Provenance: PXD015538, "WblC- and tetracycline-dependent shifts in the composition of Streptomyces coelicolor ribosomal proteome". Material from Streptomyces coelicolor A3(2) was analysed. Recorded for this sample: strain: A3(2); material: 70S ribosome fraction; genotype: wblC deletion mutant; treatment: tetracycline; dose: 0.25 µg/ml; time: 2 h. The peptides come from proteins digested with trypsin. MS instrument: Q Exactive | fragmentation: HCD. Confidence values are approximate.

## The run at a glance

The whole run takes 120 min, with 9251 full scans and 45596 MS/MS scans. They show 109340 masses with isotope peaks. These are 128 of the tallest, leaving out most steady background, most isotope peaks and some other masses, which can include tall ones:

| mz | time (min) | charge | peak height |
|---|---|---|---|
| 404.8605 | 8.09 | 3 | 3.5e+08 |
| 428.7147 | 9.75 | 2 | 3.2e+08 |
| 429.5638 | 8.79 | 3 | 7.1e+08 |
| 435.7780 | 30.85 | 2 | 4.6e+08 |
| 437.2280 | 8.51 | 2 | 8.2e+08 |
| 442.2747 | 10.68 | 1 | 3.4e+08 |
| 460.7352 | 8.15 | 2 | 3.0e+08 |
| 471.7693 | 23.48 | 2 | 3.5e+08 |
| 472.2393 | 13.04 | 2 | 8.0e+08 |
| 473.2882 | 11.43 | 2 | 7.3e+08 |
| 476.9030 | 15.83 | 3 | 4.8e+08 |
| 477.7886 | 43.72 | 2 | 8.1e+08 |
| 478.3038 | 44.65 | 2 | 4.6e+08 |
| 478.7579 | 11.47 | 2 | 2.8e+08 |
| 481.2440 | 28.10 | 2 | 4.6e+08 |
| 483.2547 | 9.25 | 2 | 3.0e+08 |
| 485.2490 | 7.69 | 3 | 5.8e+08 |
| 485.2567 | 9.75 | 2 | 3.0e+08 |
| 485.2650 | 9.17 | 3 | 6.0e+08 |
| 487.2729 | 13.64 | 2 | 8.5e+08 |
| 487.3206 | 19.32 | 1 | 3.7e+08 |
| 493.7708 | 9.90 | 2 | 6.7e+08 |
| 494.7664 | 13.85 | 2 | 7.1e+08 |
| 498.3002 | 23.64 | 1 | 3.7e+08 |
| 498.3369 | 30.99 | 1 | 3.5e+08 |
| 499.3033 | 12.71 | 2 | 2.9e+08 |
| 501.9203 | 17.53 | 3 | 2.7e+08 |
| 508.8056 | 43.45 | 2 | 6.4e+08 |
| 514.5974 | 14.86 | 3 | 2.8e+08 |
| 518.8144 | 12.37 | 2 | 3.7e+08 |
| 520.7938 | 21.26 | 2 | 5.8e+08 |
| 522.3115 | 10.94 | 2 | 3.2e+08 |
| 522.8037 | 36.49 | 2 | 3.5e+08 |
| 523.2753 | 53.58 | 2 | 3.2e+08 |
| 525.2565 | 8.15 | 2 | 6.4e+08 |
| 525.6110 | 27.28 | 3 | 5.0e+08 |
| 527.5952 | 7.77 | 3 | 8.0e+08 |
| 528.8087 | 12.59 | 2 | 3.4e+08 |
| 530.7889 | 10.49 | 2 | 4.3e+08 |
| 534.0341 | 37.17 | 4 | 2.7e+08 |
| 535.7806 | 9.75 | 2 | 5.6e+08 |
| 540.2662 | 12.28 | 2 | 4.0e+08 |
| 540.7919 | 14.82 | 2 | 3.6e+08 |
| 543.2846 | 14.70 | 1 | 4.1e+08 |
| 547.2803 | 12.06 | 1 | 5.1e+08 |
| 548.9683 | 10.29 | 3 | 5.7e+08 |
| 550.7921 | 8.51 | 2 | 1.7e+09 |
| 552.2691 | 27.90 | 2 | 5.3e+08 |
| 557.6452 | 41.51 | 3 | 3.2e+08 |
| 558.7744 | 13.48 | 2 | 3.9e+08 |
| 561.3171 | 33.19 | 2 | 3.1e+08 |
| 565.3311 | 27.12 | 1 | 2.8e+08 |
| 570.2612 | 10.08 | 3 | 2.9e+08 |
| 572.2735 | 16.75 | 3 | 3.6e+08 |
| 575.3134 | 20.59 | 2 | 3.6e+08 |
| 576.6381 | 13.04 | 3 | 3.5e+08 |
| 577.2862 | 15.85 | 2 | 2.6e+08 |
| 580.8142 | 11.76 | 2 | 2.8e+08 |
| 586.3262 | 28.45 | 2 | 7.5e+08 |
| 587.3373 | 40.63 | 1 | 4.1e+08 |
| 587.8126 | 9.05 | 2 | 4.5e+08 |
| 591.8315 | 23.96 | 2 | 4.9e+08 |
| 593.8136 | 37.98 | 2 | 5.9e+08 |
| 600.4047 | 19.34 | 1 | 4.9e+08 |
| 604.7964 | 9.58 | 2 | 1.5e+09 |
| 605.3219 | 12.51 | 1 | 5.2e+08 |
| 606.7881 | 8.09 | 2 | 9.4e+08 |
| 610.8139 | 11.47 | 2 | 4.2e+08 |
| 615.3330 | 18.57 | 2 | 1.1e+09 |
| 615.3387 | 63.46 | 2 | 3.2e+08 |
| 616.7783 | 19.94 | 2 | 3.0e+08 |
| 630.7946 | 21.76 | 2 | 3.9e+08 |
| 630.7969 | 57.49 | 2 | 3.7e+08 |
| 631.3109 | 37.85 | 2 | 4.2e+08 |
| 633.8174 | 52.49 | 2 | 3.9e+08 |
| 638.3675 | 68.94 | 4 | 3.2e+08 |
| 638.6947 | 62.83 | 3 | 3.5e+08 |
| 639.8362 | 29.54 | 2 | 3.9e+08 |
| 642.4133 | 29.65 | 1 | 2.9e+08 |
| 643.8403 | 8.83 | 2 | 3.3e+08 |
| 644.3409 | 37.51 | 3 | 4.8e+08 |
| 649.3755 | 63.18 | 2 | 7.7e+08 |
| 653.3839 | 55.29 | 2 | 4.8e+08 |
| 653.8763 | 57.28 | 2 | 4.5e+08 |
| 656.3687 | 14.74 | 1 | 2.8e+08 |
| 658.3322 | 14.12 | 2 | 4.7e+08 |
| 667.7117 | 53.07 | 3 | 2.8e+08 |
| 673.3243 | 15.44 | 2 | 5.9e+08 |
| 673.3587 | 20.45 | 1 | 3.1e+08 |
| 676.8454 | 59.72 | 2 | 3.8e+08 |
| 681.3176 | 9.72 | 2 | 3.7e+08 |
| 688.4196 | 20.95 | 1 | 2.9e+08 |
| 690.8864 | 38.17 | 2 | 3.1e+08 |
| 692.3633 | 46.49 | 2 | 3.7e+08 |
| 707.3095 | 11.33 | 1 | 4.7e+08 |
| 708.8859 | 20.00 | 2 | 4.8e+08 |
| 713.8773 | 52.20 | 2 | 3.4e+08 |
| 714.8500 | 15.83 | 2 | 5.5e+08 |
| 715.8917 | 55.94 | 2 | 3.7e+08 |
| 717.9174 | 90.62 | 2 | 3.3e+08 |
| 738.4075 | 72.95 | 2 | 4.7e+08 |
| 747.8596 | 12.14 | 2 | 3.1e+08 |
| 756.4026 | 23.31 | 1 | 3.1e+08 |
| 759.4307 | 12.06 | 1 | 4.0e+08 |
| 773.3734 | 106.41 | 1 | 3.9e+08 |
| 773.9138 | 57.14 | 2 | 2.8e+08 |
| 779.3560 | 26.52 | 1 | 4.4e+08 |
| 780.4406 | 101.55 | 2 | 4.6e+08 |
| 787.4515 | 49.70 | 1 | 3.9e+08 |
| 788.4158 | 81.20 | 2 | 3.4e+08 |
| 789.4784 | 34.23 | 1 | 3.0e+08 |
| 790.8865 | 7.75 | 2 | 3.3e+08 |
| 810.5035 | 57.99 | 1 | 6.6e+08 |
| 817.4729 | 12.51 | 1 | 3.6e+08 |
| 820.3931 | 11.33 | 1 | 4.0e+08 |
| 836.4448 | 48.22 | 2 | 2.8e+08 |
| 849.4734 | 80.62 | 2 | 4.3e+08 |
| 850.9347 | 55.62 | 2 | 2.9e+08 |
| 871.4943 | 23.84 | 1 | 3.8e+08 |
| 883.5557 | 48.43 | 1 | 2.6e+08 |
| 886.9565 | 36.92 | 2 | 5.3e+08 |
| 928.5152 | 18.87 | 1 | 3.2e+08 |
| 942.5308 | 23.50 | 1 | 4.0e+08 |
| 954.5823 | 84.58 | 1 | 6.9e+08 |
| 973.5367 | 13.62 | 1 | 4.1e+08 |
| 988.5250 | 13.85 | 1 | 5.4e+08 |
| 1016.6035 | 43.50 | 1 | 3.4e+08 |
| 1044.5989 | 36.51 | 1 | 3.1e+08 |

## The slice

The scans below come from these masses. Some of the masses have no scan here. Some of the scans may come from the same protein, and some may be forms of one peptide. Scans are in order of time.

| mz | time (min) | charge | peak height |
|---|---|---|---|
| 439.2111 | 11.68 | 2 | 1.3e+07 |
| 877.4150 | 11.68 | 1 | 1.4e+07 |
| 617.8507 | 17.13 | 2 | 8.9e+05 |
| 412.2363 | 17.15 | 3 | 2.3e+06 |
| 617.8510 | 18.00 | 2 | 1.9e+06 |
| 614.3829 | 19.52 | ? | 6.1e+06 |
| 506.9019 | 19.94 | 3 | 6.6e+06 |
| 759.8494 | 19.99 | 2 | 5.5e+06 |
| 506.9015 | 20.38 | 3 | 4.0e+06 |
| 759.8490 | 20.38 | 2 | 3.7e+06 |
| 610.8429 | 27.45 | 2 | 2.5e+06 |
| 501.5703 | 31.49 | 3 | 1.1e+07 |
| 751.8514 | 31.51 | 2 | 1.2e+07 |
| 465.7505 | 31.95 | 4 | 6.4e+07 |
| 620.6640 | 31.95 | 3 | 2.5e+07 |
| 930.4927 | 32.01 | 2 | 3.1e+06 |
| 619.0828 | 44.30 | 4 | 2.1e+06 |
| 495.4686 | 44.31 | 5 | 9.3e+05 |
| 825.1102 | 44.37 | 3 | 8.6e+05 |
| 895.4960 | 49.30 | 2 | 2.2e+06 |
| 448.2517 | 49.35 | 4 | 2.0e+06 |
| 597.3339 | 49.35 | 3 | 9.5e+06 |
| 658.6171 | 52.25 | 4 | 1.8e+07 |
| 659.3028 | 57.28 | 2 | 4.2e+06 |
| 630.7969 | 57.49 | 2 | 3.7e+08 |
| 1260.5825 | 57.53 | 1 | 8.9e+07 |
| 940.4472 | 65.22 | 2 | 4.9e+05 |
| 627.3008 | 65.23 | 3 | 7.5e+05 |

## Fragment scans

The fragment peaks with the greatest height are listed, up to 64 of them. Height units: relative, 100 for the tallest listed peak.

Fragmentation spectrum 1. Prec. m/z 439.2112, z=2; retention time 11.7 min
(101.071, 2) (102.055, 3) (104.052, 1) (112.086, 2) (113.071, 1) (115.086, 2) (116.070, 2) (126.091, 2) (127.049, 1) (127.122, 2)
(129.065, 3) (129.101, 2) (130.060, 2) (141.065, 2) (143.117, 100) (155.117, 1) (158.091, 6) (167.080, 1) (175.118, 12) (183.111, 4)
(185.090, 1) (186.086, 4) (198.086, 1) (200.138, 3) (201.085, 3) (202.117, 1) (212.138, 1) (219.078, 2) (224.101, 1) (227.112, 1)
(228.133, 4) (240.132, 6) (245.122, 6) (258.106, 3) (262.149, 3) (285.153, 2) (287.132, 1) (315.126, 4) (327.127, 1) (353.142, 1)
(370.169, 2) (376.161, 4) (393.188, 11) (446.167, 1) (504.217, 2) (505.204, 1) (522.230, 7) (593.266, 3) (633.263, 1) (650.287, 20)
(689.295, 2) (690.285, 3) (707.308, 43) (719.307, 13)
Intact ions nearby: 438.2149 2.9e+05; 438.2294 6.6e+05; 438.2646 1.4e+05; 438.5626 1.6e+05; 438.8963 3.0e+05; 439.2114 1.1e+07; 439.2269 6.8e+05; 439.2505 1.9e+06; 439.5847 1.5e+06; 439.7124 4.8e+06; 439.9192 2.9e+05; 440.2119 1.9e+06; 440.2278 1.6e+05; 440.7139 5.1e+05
Peak labels:
a(1) 143.117
y(7) 707.308
y(6) 650.287
y(1) 175.118
y(3) 393.188
y(4) 522.230
y(2)-NH3 245.122
y(1)-NH3 158.091
y(3)-NH3 376.161
b(2) 228.133
internal GGAE 315.126
internal GGA 186.086
y(5) 593.266
y(2) 262.149
internal AE 201.085
internal GAE 258.106
internal GA 129.065
a(2) 200.138
imm(E) 102.055
y(7)-NH3 690.285
imm(R-NH3) 112.086
internal GA-CO 101.071
y(4)-H2O 504.217
y(7)-H2O 689.295
b(3) 285.153
internal MS 219.078
imm(M) 104.052
y(6)-NH3 633.263
y(4)-NH3 505.204
Ranked matches:
- [Carbamidomethyl]-LGGAEMSR (85%)
- something else (15%)
Protein: Small ribosomal subunit protein uS3 (rpsC, Q9L0D4)

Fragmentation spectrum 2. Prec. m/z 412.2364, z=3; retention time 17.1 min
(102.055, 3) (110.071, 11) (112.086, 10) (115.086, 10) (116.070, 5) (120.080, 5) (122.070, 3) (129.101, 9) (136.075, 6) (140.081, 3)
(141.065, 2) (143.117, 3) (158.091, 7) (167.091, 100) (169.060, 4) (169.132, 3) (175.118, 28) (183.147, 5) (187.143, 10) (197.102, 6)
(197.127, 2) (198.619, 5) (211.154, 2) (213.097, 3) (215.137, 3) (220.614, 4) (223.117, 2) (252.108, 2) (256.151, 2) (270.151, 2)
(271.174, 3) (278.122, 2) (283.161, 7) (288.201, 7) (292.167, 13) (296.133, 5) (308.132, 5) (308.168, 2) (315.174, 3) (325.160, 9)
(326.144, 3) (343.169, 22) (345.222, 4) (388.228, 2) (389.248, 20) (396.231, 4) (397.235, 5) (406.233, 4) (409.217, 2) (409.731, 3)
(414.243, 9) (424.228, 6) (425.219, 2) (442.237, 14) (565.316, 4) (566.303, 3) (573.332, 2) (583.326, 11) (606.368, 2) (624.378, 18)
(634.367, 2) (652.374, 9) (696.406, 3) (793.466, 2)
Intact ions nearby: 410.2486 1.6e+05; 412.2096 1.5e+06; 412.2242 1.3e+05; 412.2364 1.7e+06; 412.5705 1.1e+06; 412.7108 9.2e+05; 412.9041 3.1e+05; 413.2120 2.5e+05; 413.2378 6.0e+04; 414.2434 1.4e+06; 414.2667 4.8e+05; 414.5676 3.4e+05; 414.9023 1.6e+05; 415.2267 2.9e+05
Peak labels:
y(1) 175.118
b(3) 343.169
y(3) 389.248
a(6) 624.378
b(4) 442.237
y(4)²⁺ 292.167
y(4) 583.326
imm(H) 110.071
internal TL-CO 187.143
imm(R-NH3) 112.086
b(6) 652.374
b(3)-H2O 325.160
a(4) 414.243
y(1)-NH3 158.091
y(2) 288.201
y(4)-H2O²⁺ 283.161
b(4)-H2O 424.228
internal H[Carbamidomethyl]T 296.133
y(6)²⁺ 397.235
b(2)-H2O 169.060
p-H2O³⁺ 406.233
y(4)-H2O 565.316
a(1) 102.055
y(5) 696.406
internal TL 215.137
internal VP-CO 169.132
y(2)-NH3 271.174
a(3) 315.174
y(4)-NH3 566.303
b(3)-NH3 326.144
internal LH[Carbamidomethyl] 308.168
b(6)-H2O 634.367
internal VP 197.127
y(6)-H2O²⁺ 388.228
b(5)²⁺ 270.151
y(6) 793.466
internal LH[Carbamidomethyl]T 409.217
internal H[Carbamidomethyl]T-H2O 278.122
Ranked matches:
- EGRVPLH[Carbamidomethyl]TLR (90%)
Protein: Small ribosomal subunit protein uS3 (rpsC, Q9L0D4)

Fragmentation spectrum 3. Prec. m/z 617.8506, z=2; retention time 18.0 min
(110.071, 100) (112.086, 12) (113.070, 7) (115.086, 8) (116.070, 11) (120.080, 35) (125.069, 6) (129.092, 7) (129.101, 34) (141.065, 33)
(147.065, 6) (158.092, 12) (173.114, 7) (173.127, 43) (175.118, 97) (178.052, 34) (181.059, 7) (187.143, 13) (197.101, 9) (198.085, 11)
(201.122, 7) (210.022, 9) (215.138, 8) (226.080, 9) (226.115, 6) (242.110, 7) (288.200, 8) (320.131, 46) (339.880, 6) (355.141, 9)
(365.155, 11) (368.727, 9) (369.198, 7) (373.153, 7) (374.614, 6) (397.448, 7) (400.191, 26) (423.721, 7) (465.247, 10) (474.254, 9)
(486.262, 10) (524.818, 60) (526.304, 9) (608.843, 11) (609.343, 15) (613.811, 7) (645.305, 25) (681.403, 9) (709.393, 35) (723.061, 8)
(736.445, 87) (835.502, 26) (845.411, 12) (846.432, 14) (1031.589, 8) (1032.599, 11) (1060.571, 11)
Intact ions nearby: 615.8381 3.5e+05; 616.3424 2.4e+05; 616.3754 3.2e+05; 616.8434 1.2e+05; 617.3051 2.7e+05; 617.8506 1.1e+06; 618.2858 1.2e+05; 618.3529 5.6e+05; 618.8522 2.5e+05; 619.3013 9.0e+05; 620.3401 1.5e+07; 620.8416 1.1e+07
Peak labels:
imm(H) 110.071
y(1) 175.118
y(6) 736.445
y(9)²⁺ 524.818
b(6) 709.393
b(3) 400.191
y(7) 835.502
p-NH3²⁺ 609.343
internal TL-CO 187.143
y(1)-NH3 158.092
imm(R-NH3) 112.086
b(9) 1060.571
p-H2O²⁺ 608.843
b(8)-H2O²⁺ 465.247
b(2)-H2O 226.080
b(8)²⁺ 474.254
y(6)²⁺ 368.727
a(6) 681.403
y(4) 526.304
y(9)-NH3 1031.589
y(2) 288.200
internal TL 215.138
Ranked matches:
- E[Carbamidomethyl]GRVPLHTLR (35%)
- [Carbamidomethyl]-EGRVPLHTLR (30%)
- something else (35%)
Protein: Small ribosomal subunit protein uS3 (rpsC, Q9L0D4), if the peptide is right

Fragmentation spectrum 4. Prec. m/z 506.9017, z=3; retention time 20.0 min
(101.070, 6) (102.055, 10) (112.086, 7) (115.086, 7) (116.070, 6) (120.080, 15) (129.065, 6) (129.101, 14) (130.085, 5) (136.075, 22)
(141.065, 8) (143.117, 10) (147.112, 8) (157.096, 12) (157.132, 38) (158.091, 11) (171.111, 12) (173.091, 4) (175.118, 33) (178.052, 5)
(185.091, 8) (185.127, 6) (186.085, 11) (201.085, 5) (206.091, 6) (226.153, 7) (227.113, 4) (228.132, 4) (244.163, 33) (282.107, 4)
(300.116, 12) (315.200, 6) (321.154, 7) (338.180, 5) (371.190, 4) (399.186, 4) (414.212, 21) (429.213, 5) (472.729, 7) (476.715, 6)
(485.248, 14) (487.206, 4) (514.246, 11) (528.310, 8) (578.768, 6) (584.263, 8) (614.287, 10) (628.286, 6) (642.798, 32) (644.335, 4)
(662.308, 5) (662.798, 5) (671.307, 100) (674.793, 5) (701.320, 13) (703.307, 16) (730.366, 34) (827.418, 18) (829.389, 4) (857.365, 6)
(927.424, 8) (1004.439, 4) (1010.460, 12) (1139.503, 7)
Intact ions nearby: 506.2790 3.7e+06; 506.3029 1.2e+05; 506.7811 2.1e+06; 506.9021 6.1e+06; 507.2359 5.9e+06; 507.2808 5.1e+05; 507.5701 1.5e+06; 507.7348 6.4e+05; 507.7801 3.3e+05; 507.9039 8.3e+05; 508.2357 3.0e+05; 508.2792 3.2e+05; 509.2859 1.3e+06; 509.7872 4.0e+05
Peak labels:
y(12)-CH4SO²⁺ 671.307
y(1) 175.118
y(11)-CH4SO²⁺ 642.798
imm(Y) 136.075
y(12)²⁺ 703.307
imm(F) 120.080
y(3) 485.248
y(5) 701.320
b(2) 171.111
y(1)-NH3 158.091
internal GGA 186.085
y(4) 614.287
a(2) 143.117
imm(E) 102.055
y(7)-NH3 927.424
y(2)-NH3 321.154
imm(R-NH3) 112.086
y(7)²⁺ 472.729
y(11)²⁺ 674.793
y(2) 338.180
y(6)²⁺ 429.213
b(3) 228.132
Ranked matches:
- LGGAEM[Oxidation]SRSEFYR (99%)
Protein: Small ribosomal subunit protein uS3 (rpsC, Q9L0D4)
Further peaks fit a co-eluting peptide: ALPSDVNAPK (2+), giving y(1) 147.112, b(2) 185.127, y(2) 244.163, y(3) 315.200, y(5) 528.310, y(7) 730.366, y(8) 827.418

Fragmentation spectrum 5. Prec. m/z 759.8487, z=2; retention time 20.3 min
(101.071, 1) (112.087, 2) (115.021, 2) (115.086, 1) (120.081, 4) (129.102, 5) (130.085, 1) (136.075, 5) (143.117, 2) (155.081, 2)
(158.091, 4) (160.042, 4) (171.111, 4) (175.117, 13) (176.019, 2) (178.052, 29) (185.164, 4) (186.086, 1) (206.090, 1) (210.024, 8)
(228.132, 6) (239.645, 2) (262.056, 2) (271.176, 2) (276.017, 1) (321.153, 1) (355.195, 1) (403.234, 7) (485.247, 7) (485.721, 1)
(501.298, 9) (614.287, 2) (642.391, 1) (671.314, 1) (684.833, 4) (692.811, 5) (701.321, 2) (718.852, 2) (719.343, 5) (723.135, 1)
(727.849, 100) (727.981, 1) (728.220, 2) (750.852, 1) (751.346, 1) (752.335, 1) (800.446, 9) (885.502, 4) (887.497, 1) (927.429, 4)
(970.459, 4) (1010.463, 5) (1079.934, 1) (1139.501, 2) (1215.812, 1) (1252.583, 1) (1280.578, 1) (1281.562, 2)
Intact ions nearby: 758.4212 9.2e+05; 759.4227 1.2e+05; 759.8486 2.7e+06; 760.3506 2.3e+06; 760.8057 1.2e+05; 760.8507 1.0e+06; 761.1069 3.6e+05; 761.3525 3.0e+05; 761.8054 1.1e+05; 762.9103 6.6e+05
Same neutral mass as scan 4, in a different charge state and at about the same time. The peaks in common include that scan's b(2), b(3), y(1), y(3), y(4) and y(5).
Peak labels:
p-CH4SO²⁺ 727.849
y(1) 175.117
y(3) 485.247
b(3) 228.132
imm(Y) 136.075
imm(F) 120.081
y(1)-NH3 158.091
y(7)-NH3 927.429
b(2) 171.111
imm(R-NH3) 112.087
y(4) 614.287
y(5) 701.321
a(2) 143.117
b(12)-CH4SO 1280.578
y(2)-NH3 321.153
Ranked matches:
- LGGAEM[Oxidation]SRSEFYR (99%)
Protein: Small ribosomal subunit protein uS3 (rpsC, Q9L0D4)

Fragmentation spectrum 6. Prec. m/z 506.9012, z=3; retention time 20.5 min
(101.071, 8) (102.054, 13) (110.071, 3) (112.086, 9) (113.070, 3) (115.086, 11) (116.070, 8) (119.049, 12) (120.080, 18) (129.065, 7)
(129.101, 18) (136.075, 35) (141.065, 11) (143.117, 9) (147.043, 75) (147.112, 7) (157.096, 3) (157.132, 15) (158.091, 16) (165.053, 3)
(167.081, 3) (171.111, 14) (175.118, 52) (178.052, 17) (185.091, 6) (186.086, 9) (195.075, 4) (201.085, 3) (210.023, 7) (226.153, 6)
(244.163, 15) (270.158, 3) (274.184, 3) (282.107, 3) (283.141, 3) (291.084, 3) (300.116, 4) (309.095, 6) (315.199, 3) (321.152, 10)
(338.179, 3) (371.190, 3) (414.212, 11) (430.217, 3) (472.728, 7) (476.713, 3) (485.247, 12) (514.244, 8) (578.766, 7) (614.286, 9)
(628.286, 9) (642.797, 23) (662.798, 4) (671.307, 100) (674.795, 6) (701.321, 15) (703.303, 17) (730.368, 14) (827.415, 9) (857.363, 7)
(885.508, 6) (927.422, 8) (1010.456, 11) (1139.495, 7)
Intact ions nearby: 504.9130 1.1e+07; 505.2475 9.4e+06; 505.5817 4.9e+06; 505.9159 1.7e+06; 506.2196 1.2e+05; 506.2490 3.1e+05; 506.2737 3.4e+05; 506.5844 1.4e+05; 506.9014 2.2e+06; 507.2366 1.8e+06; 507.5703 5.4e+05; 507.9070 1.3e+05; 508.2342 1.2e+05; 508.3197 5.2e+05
The same neutral mass as scan 5, at another charge and at about the same time. The peaks in common include scan 5's b(2), y(1), y(3), y(4) and y(5).
Peak labels:
y(12)-CH4SO²⁺ 671.307
y(1) 175.118
imm(Y) 136.075
y(11)-CH4SO²⁺ 642.797
imm(F) 120.080
y(12)²⁺ 703.303
y(1)-NH3 158.091
y(5) 701.321
b(2) 171.111
imm(E) 102.054
y(3) 485.247
y(2)-NH3 321.152
y(4) 614.286
imm(R-NH3) 112.086
internal GGA 186.086
a(2) 143.117
y(7)-NH3 927.422
y(7)²⁺ 472.728
y(11)²⁺ 674.795
y(2) 338.179
Ranked matches:
- LGGAEM[Oxidation]SRSEFYR (99%)
Protein: Small ribosomal subunit protein uS3 (rpsC, Q9L0D4)

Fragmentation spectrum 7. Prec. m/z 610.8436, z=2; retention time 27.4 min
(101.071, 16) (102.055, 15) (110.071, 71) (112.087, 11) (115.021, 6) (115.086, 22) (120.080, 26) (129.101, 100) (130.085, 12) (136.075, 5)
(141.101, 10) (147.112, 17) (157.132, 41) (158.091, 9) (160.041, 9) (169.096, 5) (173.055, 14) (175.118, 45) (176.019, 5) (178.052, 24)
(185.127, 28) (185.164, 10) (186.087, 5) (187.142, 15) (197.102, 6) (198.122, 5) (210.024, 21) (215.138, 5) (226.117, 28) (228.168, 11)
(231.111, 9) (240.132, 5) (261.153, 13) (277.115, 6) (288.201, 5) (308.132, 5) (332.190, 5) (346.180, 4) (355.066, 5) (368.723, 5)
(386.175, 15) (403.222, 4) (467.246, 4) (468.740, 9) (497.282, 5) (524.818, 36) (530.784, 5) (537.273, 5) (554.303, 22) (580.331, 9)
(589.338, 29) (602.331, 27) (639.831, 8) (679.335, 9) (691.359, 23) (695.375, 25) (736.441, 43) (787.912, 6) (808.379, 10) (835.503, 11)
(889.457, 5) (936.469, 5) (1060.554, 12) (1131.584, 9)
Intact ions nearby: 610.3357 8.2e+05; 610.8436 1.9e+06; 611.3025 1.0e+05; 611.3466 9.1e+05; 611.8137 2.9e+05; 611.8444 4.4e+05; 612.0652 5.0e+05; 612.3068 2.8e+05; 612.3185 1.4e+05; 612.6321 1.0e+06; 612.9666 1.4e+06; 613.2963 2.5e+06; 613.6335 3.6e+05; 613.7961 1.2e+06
Peak labels:
imm(H) 110.071
y(1) 175.118
y(6) 736.441
y(9)²⁺ 524.818
p-NH3²⁺ 602.331
b(6) 695.375
imm(E) 102.055
b(3) 386.175
b(1) 173.055
y(7) 835.503
imm(R-NH3) 112.087
y(1)-NH3 158.091
y(6)²⁺ 368.723
y(2) 288.201
b(8)²⁺ 467.246
Ranked matches:
- [Carbamyl]-EGRVPLHTLR (75%)
- something else (25%)
Protein: Small ribosomal subunit protein uS3 (rpsC, Q9L0D4), if the peptide is right

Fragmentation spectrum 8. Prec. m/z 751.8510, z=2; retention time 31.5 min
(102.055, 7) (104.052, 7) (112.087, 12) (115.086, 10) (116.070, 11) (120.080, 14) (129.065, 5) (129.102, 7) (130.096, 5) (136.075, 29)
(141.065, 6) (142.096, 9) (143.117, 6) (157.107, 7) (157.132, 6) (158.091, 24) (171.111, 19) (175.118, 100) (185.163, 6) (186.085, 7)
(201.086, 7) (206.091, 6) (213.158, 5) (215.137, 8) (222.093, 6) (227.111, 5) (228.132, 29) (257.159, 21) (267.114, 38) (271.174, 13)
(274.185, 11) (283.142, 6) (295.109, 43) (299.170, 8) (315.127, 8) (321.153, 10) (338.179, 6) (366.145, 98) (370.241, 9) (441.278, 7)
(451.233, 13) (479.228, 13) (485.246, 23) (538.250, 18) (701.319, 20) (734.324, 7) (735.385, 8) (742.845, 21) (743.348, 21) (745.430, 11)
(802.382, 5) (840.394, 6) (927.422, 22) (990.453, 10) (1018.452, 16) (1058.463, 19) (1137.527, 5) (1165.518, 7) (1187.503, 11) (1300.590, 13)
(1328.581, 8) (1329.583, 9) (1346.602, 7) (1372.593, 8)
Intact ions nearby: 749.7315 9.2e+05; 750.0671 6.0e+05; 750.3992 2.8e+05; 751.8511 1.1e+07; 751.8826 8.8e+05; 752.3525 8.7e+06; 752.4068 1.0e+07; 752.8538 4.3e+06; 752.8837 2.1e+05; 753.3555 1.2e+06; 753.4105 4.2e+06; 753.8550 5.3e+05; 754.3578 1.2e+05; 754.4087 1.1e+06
Against scan 6, this peptide measures about 15.99 Da lighter. The peaks in common include scan 6's b(2), y(1), y(2), y(3) and y(5).
Peak labels:
y(1) 175.118
b(3) 228.132
imm(Y) 136.075
y(1)-NH3 158.091
y(3) 485.246
y(7)-NH3 927.422
p-H2O²⁺+i 743.348
p-H2O²⁺ 742.845
y(5) 701.319
b(2) 171.111
y(8)-NH3 1058.463
y(8)²⁺ 538.250
b(10) 1018.452
imm(F) 120.080
a(12) 1300.590
a(4) 271.174
imm(R-NH3) 112.087
y(9)-NH3 1187.503
y(2)-NH3 321.153
a(10) 990.453
b(12)+i 1329.583
internal GGAE 315.127
b(12) 1328.581
y(12)-NH3 1372.593
b(4) 299.170
y(1)-H2O 157.107
internal AE 201.086
imm(E) 102.055
internal GGA 186.085
imm(M) 104.052
b(11) 1165.518
a(2) 143.117
y(6)-NH3 840.394
y(2) 338.179
internal GA 129.065
b(8) 802.382
a(11) 1137.527
Ranked matches:
- LGGAEMSRSEFYR (99%)
Protein: Small ribosomal subunit protein uS3 (rpsC, Q9L0D4)

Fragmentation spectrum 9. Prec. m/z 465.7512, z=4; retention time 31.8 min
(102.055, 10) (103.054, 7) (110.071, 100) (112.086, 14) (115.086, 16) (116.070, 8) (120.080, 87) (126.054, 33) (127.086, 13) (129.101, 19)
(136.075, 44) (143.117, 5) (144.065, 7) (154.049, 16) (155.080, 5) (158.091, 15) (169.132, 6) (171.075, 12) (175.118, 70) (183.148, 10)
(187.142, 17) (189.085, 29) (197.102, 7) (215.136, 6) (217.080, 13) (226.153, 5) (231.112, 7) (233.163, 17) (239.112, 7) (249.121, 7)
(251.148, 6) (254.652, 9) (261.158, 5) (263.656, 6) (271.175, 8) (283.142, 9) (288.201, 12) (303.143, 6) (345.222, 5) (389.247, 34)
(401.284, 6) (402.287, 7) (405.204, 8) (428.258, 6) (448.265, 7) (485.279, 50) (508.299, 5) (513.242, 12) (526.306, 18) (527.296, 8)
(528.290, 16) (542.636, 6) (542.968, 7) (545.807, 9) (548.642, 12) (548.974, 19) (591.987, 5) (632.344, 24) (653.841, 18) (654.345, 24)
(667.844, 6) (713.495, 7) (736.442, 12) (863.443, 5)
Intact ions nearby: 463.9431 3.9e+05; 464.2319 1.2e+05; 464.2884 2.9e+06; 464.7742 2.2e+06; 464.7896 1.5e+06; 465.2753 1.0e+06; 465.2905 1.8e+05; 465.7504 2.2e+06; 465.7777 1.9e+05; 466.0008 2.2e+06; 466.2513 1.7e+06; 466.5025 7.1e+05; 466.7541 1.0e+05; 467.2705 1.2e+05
Against scan 2, this peptide measures about 625.29 Da heavier. Shared peaks include that scan's y(1), y(2) and y(3).
Peak labels:
imm(H) 110.071
imm(F) 120.080
y(1) 175.118
imm(Y) 136.075
y(3) 389.247
a(2) 189.085
y(13)³⁺+i 548.974
y(4) 526.306
internal TL-CO 187.142
y(1)-NH3 158.091
imm(R-NH3) 112.086
b(2) 217.080
y(6) 736.442
b(8)²⁺ 513.242
y(13)³⁺ 548.642
y(2) 288.201
imm(E) 102.055
y(4)-H2O²⁺ 254.652
y(2)-NH3 271.175
internal HT 239.112
y(4)²⁺ 263.656
internal LH 251.148
b(11)²⁺ 667.844
internal TL 215.136
y(4)-H2O 508.299
Ranked matches:
- SEFYREGRVPLHTLR (99%)
Protein: Small ribosomal subunit protein uS3 (rpsC, Q9L0D4)

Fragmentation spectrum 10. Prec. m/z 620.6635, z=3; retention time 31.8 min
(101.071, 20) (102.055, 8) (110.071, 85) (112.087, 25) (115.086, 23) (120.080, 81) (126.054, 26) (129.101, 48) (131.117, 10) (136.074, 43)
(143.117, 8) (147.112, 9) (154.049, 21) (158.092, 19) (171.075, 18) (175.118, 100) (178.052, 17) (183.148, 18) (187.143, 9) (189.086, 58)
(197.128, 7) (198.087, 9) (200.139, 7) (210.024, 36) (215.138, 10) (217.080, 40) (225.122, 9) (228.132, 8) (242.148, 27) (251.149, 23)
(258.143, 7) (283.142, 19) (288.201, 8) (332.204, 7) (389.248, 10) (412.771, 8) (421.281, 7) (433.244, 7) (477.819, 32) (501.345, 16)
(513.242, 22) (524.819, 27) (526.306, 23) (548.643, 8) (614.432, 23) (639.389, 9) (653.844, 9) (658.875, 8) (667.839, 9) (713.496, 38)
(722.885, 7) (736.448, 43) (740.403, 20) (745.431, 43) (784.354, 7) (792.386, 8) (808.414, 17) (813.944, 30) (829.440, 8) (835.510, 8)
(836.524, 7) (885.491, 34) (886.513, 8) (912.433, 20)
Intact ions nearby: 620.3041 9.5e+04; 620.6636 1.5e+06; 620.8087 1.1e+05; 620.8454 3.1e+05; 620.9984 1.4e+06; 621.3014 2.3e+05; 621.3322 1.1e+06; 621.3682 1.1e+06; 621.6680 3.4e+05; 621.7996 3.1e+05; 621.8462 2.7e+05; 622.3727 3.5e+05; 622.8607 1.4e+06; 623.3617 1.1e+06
The same neutral mass as scan 9, at another charge and at about the same time. Shared peaks include that scan's b(8)²⁺, b(11)²⁺, y(1), y(2), y(3), y(4), y(6) and y(13)³⁺.
Peak labels:
y(1) 175.118
imm(H) 110.071
imm(F) 120.080
a(2) 189.086
y(6) 736.448
imm(Y) 136.074
b(2) 217.080
y(13)-NH3²⁺ 813.944
y(9)²⁺ 524.819
imm(R-NH3) 112.087
internal LH 251.149
y(4) 526.306
b(8)²⁺ 513.242
y(12)-NH3²⁺ 740.403
y(1)-NH3 158.092
internal TL 215.138
y(3) 389.248
internal TL-CO 187.143
b(11)²⁺ 667.839
y(5) 639.389
imm(E) 102.055
y(13)³⁺ 548.643
y(7) 835.510
y(11)-NH3²⁺ 658.875
y(2) 288.201
internal VP 197.128
Ranked matches:
- SEFYREGRVPLHTLR (99%)
Protein: Small ribosomal subunit protein uS3 (rpsC, Q9L0D4)

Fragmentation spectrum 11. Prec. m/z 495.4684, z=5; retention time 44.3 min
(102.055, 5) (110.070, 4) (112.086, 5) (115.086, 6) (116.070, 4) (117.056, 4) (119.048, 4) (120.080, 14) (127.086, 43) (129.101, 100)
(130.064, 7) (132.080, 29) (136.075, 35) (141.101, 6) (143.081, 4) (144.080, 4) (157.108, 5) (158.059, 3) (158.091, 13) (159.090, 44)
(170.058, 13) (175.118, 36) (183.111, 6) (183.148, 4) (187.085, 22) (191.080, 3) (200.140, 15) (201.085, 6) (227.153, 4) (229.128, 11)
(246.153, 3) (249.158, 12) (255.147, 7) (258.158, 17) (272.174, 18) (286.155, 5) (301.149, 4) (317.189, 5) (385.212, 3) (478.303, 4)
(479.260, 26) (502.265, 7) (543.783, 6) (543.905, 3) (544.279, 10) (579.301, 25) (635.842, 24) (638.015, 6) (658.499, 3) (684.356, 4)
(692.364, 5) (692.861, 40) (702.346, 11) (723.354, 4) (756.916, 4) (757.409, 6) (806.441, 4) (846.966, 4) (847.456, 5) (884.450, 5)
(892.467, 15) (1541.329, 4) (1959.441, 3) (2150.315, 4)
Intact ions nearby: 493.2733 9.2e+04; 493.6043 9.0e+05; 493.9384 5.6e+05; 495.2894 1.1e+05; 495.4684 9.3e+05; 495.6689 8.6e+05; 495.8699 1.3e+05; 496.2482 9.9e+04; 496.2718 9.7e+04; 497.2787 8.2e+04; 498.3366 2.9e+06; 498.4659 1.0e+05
Peak labels:
imm(W) 159.090
y(13)²⁺ 692.861
y(1) 175.118
imm(Y) 136.075
y(9)²⁺ 479.260
y(11)²⁺ 579.301
y(12)²⁺ 635.842
a(2) 258.158
y(17)²⁺ 892.467
y(1)-NH3 158.091
y(7) 702.346
y(2)-NH3 229.128
b(4)-H2O 544.279
y(5) 502.265
internal AE 201.085
y(10)²⁺ 543.783
y(18)³⁺ 638.015
internal AA-CO 115.086
imm(R-NH3) 112.086
b(2) 286.155
y(1)-H2O 157.108
imm(E) 102.055
y(3) 317.189
y(19)³⁺ 692.364
internal AA 143.081
y(14)²⁺ 756.916
internal KGD 301.149
y(15)²⁺ 806.441
y(13)-NH3²⁺ 684.356
y(2) 246.153
Ranked matches:
- VWIYKGDVKNIAEVRAENAAAR (98%)
Protein: Small ribosomal subunit protein uS3 (rpsC, Q9L0D4)

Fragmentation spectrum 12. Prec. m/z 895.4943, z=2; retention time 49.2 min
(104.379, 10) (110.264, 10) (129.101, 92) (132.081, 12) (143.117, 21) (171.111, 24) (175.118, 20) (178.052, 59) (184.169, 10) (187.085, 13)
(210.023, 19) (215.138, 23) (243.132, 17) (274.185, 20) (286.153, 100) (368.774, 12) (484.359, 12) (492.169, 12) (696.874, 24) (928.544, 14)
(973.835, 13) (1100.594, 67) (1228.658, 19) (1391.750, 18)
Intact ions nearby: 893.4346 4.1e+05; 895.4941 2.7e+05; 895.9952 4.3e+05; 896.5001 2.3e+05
Peak labels:
b(2) 286.153
y(10) 1100.594
y(2) 274.185
y(1) 175.118
y(12) 1391.750
y(8) 928.544
Ranked matches:
- VWIYKGDVKNIAEVR (90%)
Protein: Small ribosomal subunit protein uS3 (rpsC, Q9L0D4)

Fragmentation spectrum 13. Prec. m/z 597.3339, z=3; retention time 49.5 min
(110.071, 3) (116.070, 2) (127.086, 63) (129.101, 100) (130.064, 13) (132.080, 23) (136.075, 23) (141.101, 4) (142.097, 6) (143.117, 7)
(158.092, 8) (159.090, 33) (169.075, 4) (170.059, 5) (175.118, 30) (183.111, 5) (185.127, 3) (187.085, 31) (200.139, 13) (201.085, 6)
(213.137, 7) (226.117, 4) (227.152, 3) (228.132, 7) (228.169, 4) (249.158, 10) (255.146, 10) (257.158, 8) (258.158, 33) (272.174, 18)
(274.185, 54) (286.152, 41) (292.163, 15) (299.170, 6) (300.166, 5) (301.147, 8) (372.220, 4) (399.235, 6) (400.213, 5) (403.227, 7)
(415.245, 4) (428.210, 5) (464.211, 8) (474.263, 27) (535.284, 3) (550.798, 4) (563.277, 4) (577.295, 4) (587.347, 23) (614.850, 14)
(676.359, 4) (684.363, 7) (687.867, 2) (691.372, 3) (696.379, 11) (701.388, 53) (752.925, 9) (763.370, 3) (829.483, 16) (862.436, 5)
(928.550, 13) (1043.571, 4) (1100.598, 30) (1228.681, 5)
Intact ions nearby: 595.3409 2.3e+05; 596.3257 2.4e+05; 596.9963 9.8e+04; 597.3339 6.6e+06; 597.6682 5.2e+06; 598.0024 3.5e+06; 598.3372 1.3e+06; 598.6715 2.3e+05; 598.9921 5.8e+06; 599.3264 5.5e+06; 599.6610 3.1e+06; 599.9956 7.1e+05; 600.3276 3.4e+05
Same neutral mass as scan 12, at another charge and at about the same time. Shared peaks include that scan's b(2), y(1), y(2), y(8) and y(10).
Peak labels:
y(2) 274.185
y(6) 701.388
b(2) 286.152
imm(W) 159.090
a(2) 258.158
y(10) 1100.598
y(1) 175.118
y(4) 474.263
imm(Y) 136.075
y(5) 587.347
internal WI-CO 272.174
y(7) 829.483
internal YK 292.163
y(11)²⁺ 614.850
internal NI-CO 200.139
y(8) 928.550
y(12)²⁺ 696.379
y(13)²⁺ 752.925
y(1)-NH3 158.092
internal KGD 301.147
y(2)-NH3 257.158
internal YKGD 464.211
internal NI 228.132
y(6)-NH3 684.363
y(3) 403.227
internal AE 201.085
b(3) 399.235
internal NIA 299.170
internal KGDV 400.213
y(11) 1228.681
internal NIAE 428.210
internal WI 300.166
b(7) 862.436
internal VK 228.169
y(9) 1043.571
y(7)²⁺ 415.245
y(10)²⁺ 550.798
internal IA 185.127
y(12)-NH3²⁺ 687.867
Ranked matches:
- VWIYKGDVKNIAEVR (98%)
Protein: Small ribosomal subunit protein uS3 (rpsC, Q9L0D4)

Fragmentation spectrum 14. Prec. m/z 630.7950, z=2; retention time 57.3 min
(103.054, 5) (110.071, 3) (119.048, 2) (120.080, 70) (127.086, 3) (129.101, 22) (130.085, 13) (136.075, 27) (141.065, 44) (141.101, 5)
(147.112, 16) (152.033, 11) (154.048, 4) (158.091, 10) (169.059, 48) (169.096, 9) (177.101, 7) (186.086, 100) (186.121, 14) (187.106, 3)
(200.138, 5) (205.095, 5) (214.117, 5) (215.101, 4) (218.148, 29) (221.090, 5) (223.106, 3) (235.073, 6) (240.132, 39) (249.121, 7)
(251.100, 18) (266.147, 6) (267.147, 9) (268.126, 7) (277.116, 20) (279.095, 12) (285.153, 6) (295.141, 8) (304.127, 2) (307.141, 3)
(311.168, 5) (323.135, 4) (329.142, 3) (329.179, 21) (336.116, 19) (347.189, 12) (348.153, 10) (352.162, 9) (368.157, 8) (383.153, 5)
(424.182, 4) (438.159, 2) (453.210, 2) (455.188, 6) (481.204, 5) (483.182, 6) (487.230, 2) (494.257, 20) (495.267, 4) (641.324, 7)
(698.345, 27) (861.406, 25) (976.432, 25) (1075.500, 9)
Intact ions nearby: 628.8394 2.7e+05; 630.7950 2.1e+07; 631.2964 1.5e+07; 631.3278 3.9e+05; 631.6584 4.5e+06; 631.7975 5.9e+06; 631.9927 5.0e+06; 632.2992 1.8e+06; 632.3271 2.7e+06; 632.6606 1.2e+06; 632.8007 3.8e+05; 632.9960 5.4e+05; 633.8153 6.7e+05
Peak labels:
b(2) 186.086
imm(F) 120.080
b(2)-NH3 169.059
y(2) 218.148
y(6) 698.345
imm(Y) 136.075
y(7) 861.406
y(8) 976.432
y(1)-H2O 129.101
y(3)-H2O 329.179
y(4) 494.257
internal FE 277.116
internal DYG 336.116
internal DY-CO 251.100
y(1) 147.112
internal NV-CO 186.121
y(1)-NH3 130.085
y(3) 347.189
internal DY 279.095
internal FEA 348.153
a(2) 158.091
internal GFF 352.162
internal FF-CO 267.147
y(9) 1075.500
internal FF 295.141
internal YGF 368.157
internal GF-CO 177.101
y(5) 641.324
b(3)-NH3 268.126
internal FE-CO 249.121
internal DYGF 483.182
b(3) 285.153
internal GF 205.095
y(2)-H2O 200.138
internal NV 214.117
b(4)-NH3 383.153
internal YG 221.090
internal GFFE 481.204
internal FFE 424.182
internal VD 215.101
internal NVD 329.142
internal VD-CO 187.106
Ranked matches:
- ANVDYGFFEAK (99%)
Protein: Small ribosomal subunit protein uS3 (rpsC, Q9L0D4)

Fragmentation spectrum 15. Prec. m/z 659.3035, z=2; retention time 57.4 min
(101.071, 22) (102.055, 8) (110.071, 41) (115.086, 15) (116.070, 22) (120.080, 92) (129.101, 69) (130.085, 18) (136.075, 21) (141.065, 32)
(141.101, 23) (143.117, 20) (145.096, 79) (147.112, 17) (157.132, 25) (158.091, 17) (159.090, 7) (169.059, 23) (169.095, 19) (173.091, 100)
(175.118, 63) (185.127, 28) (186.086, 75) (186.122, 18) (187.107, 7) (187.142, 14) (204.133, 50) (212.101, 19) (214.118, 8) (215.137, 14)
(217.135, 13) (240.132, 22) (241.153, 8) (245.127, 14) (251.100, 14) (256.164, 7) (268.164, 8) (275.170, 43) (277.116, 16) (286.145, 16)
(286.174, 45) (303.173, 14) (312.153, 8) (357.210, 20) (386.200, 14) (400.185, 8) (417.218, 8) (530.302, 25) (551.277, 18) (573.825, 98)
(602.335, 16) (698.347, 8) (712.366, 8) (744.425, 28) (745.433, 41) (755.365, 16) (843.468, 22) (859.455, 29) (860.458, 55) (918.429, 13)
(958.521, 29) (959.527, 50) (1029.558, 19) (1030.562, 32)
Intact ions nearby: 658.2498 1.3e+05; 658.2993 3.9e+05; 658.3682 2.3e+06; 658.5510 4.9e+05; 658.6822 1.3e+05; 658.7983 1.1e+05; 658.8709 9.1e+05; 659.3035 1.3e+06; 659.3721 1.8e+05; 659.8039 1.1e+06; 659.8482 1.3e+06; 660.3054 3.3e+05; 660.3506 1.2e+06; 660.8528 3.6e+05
Relative to scan 14, this peptide measures about 57.02 Da heavier. Shared peaks include scan 14's b(2). Moved by the same mass: that scan's y(1) to 204.133, y(2) to 275.170, y(4) to 551.277, y(5) to 698.347, y(6) to 755.365.
Peak labels:
imm(F) 120.080
b(2) 186.086
y(1) 204.133
y(2) 275.170
b(2)-NH3 169.059
imm(Y) 136.075
y(4) 551.277
y(1)-H2O 186.122
a(2) 158.091
y(6) 755.365
y(3)-H2O 386.200
y(7) 918.429
y(5) 698.347
b(4) 400.185
imm(E) 102.055
y(1)-NH3 187.107
Ranked matches:
- ANVDYGFFEAK[Carbamidomethyl] (70%)
- something else (30%)
Protein: Small ribosomal subunit protein uS3 (rpsC, Q9L0D4), if the peptide is right

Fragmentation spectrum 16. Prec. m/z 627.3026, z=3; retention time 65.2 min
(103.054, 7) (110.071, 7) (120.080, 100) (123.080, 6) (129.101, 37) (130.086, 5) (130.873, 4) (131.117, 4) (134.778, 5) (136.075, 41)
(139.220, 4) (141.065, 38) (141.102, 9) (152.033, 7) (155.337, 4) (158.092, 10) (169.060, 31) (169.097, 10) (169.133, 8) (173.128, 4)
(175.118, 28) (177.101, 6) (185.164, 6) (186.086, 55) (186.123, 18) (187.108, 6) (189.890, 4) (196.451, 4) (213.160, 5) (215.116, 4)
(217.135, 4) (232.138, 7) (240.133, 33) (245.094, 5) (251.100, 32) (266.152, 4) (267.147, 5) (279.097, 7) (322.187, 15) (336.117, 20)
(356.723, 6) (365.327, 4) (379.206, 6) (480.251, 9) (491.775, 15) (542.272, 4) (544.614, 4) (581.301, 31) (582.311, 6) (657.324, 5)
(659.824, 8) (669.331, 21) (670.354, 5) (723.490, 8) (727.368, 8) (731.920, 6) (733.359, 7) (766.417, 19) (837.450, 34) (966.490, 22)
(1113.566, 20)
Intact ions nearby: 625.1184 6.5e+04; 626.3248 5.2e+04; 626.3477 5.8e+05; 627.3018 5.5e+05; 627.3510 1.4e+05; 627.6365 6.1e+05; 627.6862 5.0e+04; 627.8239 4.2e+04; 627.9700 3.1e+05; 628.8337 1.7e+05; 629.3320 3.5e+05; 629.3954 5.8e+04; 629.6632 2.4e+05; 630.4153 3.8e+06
Compared with scan 14, the neutral mass is about 619.31 Da heavier. Recurring here: that scan's b(2). Moved by the same mass: that scan's y(1) to 766.417 (y(6) here), y(2) to 837.450 (y(7) here), y(3) to 966.490 (y(8) here), y(4) to 1113.566 (y(9) here).
Peak labels:
imm(F) 120.080
b(2) 186.086
imm(Y) 136.075
y(7) 837.450
internal DY-CO 251.100
y(5) 581.301
b(2)-NH3 169.060
y(1) 175.118
y(8) 966.490
y(9) 1113.566
internal DYG 336.117
y(6) 766.417
a(2) 158.092
y(4) 480.251
internal DY 279.097
y(2) 232.138
y(3) 379.206
b(3)-H2O 267.147
y(2)-NH3 215.116
Ranked matches:
- ANVDYGFFEAK[Carbamidomethyl]TTFGR (90%)
Protein: Small ribosomal subunit protein uS3 (rpsC, Q9L0D4)

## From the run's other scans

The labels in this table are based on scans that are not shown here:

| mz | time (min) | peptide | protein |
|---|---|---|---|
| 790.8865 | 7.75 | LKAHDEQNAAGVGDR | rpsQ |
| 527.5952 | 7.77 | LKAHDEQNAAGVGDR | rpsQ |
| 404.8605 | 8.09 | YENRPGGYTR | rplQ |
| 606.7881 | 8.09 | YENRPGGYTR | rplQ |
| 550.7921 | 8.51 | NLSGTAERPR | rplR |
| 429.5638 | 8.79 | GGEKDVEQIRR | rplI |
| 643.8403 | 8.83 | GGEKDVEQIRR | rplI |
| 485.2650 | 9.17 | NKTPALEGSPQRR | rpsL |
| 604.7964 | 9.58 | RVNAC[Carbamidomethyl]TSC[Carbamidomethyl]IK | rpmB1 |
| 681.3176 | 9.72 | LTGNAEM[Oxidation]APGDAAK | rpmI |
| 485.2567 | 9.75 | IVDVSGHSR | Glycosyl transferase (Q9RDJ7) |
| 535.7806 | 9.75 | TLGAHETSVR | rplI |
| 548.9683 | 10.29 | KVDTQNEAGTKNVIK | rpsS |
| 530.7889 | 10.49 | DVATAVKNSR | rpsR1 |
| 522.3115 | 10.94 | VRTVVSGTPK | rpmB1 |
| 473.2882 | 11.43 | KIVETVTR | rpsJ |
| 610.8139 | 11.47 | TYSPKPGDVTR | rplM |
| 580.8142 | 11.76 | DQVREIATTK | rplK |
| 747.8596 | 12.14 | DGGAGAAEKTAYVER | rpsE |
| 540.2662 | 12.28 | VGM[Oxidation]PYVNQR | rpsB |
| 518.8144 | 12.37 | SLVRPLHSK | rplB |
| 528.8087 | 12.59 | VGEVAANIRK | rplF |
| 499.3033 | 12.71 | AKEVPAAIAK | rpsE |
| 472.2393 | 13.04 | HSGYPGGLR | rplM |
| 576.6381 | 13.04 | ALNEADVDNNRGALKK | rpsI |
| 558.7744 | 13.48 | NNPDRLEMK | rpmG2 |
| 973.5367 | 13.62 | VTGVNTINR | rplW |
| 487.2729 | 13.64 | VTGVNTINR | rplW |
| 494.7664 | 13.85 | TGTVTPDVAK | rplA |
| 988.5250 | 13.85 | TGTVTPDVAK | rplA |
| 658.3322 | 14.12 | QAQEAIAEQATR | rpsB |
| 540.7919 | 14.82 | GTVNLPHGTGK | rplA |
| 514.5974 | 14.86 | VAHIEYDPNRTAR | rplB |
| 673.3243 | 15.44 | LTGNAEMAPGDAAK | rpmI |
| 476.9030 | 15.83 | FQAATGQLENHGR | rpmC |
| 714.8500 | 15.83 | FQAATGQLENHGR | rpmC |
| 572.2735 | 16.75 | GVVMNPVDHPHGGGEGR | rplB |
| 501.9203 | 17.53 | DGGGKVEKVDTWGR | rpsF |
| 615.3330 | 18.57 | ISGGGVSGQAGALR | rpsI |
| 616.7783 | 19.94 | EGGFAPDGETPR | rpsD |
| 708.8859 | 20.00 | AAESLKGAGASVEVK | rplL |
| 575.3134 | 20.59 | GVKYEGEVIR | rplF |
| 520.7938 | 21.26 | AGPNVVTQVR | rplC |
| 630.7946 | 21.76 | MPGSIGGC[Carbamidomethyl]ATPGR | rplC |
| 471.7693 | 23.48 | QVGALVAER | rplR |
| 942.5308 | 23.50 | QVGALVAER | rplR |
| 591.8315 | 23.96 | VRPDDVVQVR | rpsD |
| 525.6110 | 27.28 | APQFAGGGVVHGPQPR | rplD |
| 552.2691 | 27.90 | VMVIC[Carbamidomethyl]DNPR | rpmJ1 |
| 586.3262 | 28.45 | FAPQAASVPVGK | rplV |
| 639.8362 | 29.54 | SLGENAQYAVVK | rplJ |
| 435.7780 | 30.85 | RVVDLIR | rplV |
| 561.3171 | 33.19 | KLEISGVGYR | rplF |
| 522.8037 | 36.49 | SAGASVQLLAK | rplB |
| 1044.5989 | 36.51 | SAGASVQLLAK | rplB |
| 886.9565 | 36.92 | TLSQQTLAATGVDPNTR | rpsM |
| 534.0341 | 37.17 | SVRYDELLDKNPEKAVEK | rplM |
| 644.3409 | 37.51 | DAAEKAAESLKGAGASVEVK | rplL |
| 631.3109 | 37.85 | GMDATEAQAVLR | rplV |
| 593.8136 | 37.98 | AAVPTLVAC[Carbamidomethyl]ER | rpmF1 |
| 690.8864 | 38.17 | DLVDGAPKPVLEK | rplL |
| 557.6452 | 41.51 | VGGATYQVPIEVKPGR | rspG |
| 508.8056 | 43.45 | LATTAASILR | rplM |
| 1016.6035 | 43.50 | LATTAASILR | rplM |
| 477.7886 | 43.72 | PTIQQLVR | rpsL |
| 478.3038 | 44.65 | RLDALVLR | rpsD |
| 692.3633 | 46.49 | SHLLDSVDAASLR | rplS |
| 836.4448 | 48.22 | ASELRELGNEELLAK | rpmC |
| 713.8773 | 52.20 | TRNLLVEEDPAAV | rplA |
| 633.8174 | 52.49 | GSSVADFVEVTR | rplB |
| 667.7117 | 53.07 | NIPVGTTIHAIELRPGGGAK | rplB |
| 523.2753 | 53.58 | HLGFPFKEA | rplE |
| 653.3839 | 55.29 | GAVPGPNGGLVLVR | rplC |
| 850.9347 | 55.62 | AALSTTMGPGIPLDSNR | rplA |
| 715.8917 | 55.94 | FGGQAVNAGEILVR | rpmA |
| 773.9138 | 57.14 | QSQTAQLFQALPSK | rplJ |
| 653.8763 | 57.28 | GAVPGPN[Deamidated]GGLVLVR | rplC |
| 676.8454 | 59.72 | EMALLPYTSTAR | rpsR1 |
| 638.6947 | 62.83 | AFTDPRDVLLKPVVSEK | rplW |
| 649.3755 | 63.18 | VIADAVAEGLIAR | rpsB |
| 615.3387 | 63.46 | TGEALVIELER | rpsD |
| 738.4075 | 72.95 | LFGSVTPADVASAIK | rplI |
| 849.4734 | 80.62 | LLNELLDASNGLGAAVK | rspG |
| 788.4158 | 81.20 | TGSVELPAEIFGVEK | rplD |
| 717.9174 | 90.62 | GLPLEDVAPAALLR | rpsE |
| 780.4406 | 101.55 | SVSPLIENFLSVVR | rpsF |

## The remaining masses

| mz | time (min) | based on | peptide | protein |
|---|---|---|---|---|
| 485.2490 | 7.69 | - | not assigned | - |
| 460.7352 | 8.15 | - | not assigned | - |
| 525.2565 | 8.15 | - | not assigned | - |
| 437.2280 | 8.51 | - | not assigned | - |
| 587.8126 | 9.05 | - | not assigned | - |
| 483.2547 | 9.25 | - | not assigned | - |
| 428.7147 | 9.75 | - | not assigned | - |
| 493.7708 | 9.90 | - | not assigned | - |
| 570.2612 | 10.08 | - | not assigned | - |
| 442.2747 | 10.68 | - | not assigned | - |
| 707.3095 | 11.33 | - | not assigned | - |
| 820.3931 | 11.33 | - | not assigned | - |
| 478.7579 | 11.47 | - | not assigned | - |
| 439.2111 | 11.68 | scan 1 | [Carbamidomethyl]-LGGAEMSR | rpsC |
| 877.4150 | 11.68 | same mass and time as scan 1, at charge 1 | [Carbamidomethyl]-LGGAEMSR | rpsC |
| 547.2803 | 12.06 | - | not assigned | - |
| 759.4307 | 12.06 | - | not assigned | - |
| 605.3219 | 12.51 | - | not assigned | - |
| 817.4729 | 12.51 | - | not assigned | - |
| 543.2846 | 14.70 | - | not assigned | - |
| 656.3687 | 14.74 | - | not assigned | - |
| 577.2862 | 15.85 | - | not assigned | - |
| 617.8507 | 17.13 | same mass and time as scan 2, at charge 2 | EGRVPLH[Carbamidomethyl]TLR | rpsC |
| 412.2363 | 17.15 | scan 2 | EGRVPLH[Carbamidomethyl]TLR | rpsC |
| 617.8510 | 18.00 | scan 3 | E[Carbamidomethyl]GRVPLHTLR (only a guess) | rpsC, if the peptide is right |
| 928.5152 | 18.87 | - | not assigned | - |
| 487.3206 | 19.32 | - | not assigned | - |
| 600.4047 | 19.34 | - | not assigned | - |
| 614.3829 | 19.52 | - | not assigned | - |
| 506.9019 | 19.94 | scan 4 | LGGAEM[Oxidation]SRSEFYR | rpsC |
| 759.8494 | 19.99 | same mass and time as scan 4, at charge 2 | LGGAEM[Oxidation]SRSEFYR | rpsC |
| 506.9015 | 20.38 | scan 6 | LGGAEM[Oxidation]SRSEFYR | rpsC |
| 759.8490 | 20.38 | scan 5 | LGGAEM[Oxidation]SRSEFYR | rpsC |
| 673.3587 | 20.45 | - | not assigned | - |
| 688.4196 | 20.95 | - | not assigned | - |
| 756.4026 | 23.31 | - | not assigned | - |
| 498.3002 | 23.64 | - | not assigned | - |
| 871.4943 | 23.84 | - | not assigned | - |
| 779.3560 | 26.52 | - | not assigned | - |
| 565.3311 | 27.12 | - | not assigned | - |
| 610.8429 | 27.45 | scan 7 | [Carbamyl]-EGRVPLHTLR (uncertain) | rpsC, if the peptide is right |
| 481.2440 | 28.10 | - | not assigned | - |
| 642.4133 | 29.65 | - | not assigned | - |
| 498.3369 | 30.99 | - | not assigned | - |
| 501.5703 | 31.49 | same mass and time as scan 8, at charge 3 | LGGAEMSRSEFYR | rpsC |
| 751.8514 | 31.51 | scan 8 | LGGAEMSRSEFYR | rpsC |
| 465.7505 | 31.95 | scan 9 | SEFYREGRVPLHTLR | rpsC |
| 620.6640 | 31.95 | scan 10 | SEFYREGRVPLHTLR | rpsC |
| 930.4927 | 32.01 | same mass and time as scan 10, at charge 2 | SEFYREGRVPLHTLR | rpsC |
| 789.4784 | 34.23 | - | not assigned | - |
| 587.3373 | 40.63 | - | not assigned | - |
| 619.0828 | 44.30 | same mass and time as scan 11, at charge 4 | VWIYKGDVKNIAEVRAENAAAR | rpsC |
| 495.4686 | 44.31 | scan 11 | VWIYKGDVKNIAEVRAENAAAR | rpsC |
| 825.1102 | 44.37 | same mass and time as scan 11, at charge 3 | VWIYKGDVKNIAEVRAENAAAR | rpsC |
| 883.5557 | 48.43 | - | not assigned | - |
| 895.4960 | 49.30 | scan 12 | VWIYKGDVKNIAEVR | rpsC |
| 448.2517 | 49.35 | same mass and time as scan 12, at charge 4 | VWIYKGDVKNIAEVR | rpsC |
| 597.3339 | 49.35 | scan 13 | VWIYKGDVKNIAEVR | rpsC |
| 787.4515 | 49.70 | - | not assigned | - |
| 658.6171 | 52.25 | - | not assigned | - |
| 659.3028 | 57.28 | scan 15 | ANVDYGFFEAK[Carbamidomethyl] (uncertain) | rpsC, if the peptide is right |
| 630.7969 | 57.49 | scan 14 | ANVDYGFFEAK | rpsC |
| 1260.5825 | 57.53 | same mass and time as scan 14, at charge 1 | ANVDYGFFEAK | rpsC |
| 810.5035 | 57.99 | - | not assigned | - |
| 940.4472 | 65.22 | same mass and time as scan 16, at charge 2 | ANVDYGFFEAK[Carbamidomethyl]TTFGR | rpsC |
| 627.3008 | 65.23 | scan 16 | ANVDYGFFEAK[Carbamidomethyl]TTFGR | rpsC |
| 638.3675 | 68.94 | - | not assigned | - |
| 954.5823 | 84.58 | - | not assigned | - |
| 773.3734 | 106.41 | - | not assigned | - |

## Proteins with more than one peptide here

- Scans 1, 2, 4, 5, 6, 8, 9, 10, 11, 12, 13, 14 and 16: 8 peptides of Small ribosomal subunit protein uS3 (rpsC, Q9L0D4). These scans cover residues 156-194 and 199-220 of its 277 residues. Scans 3, 7 and 15 may belong here too.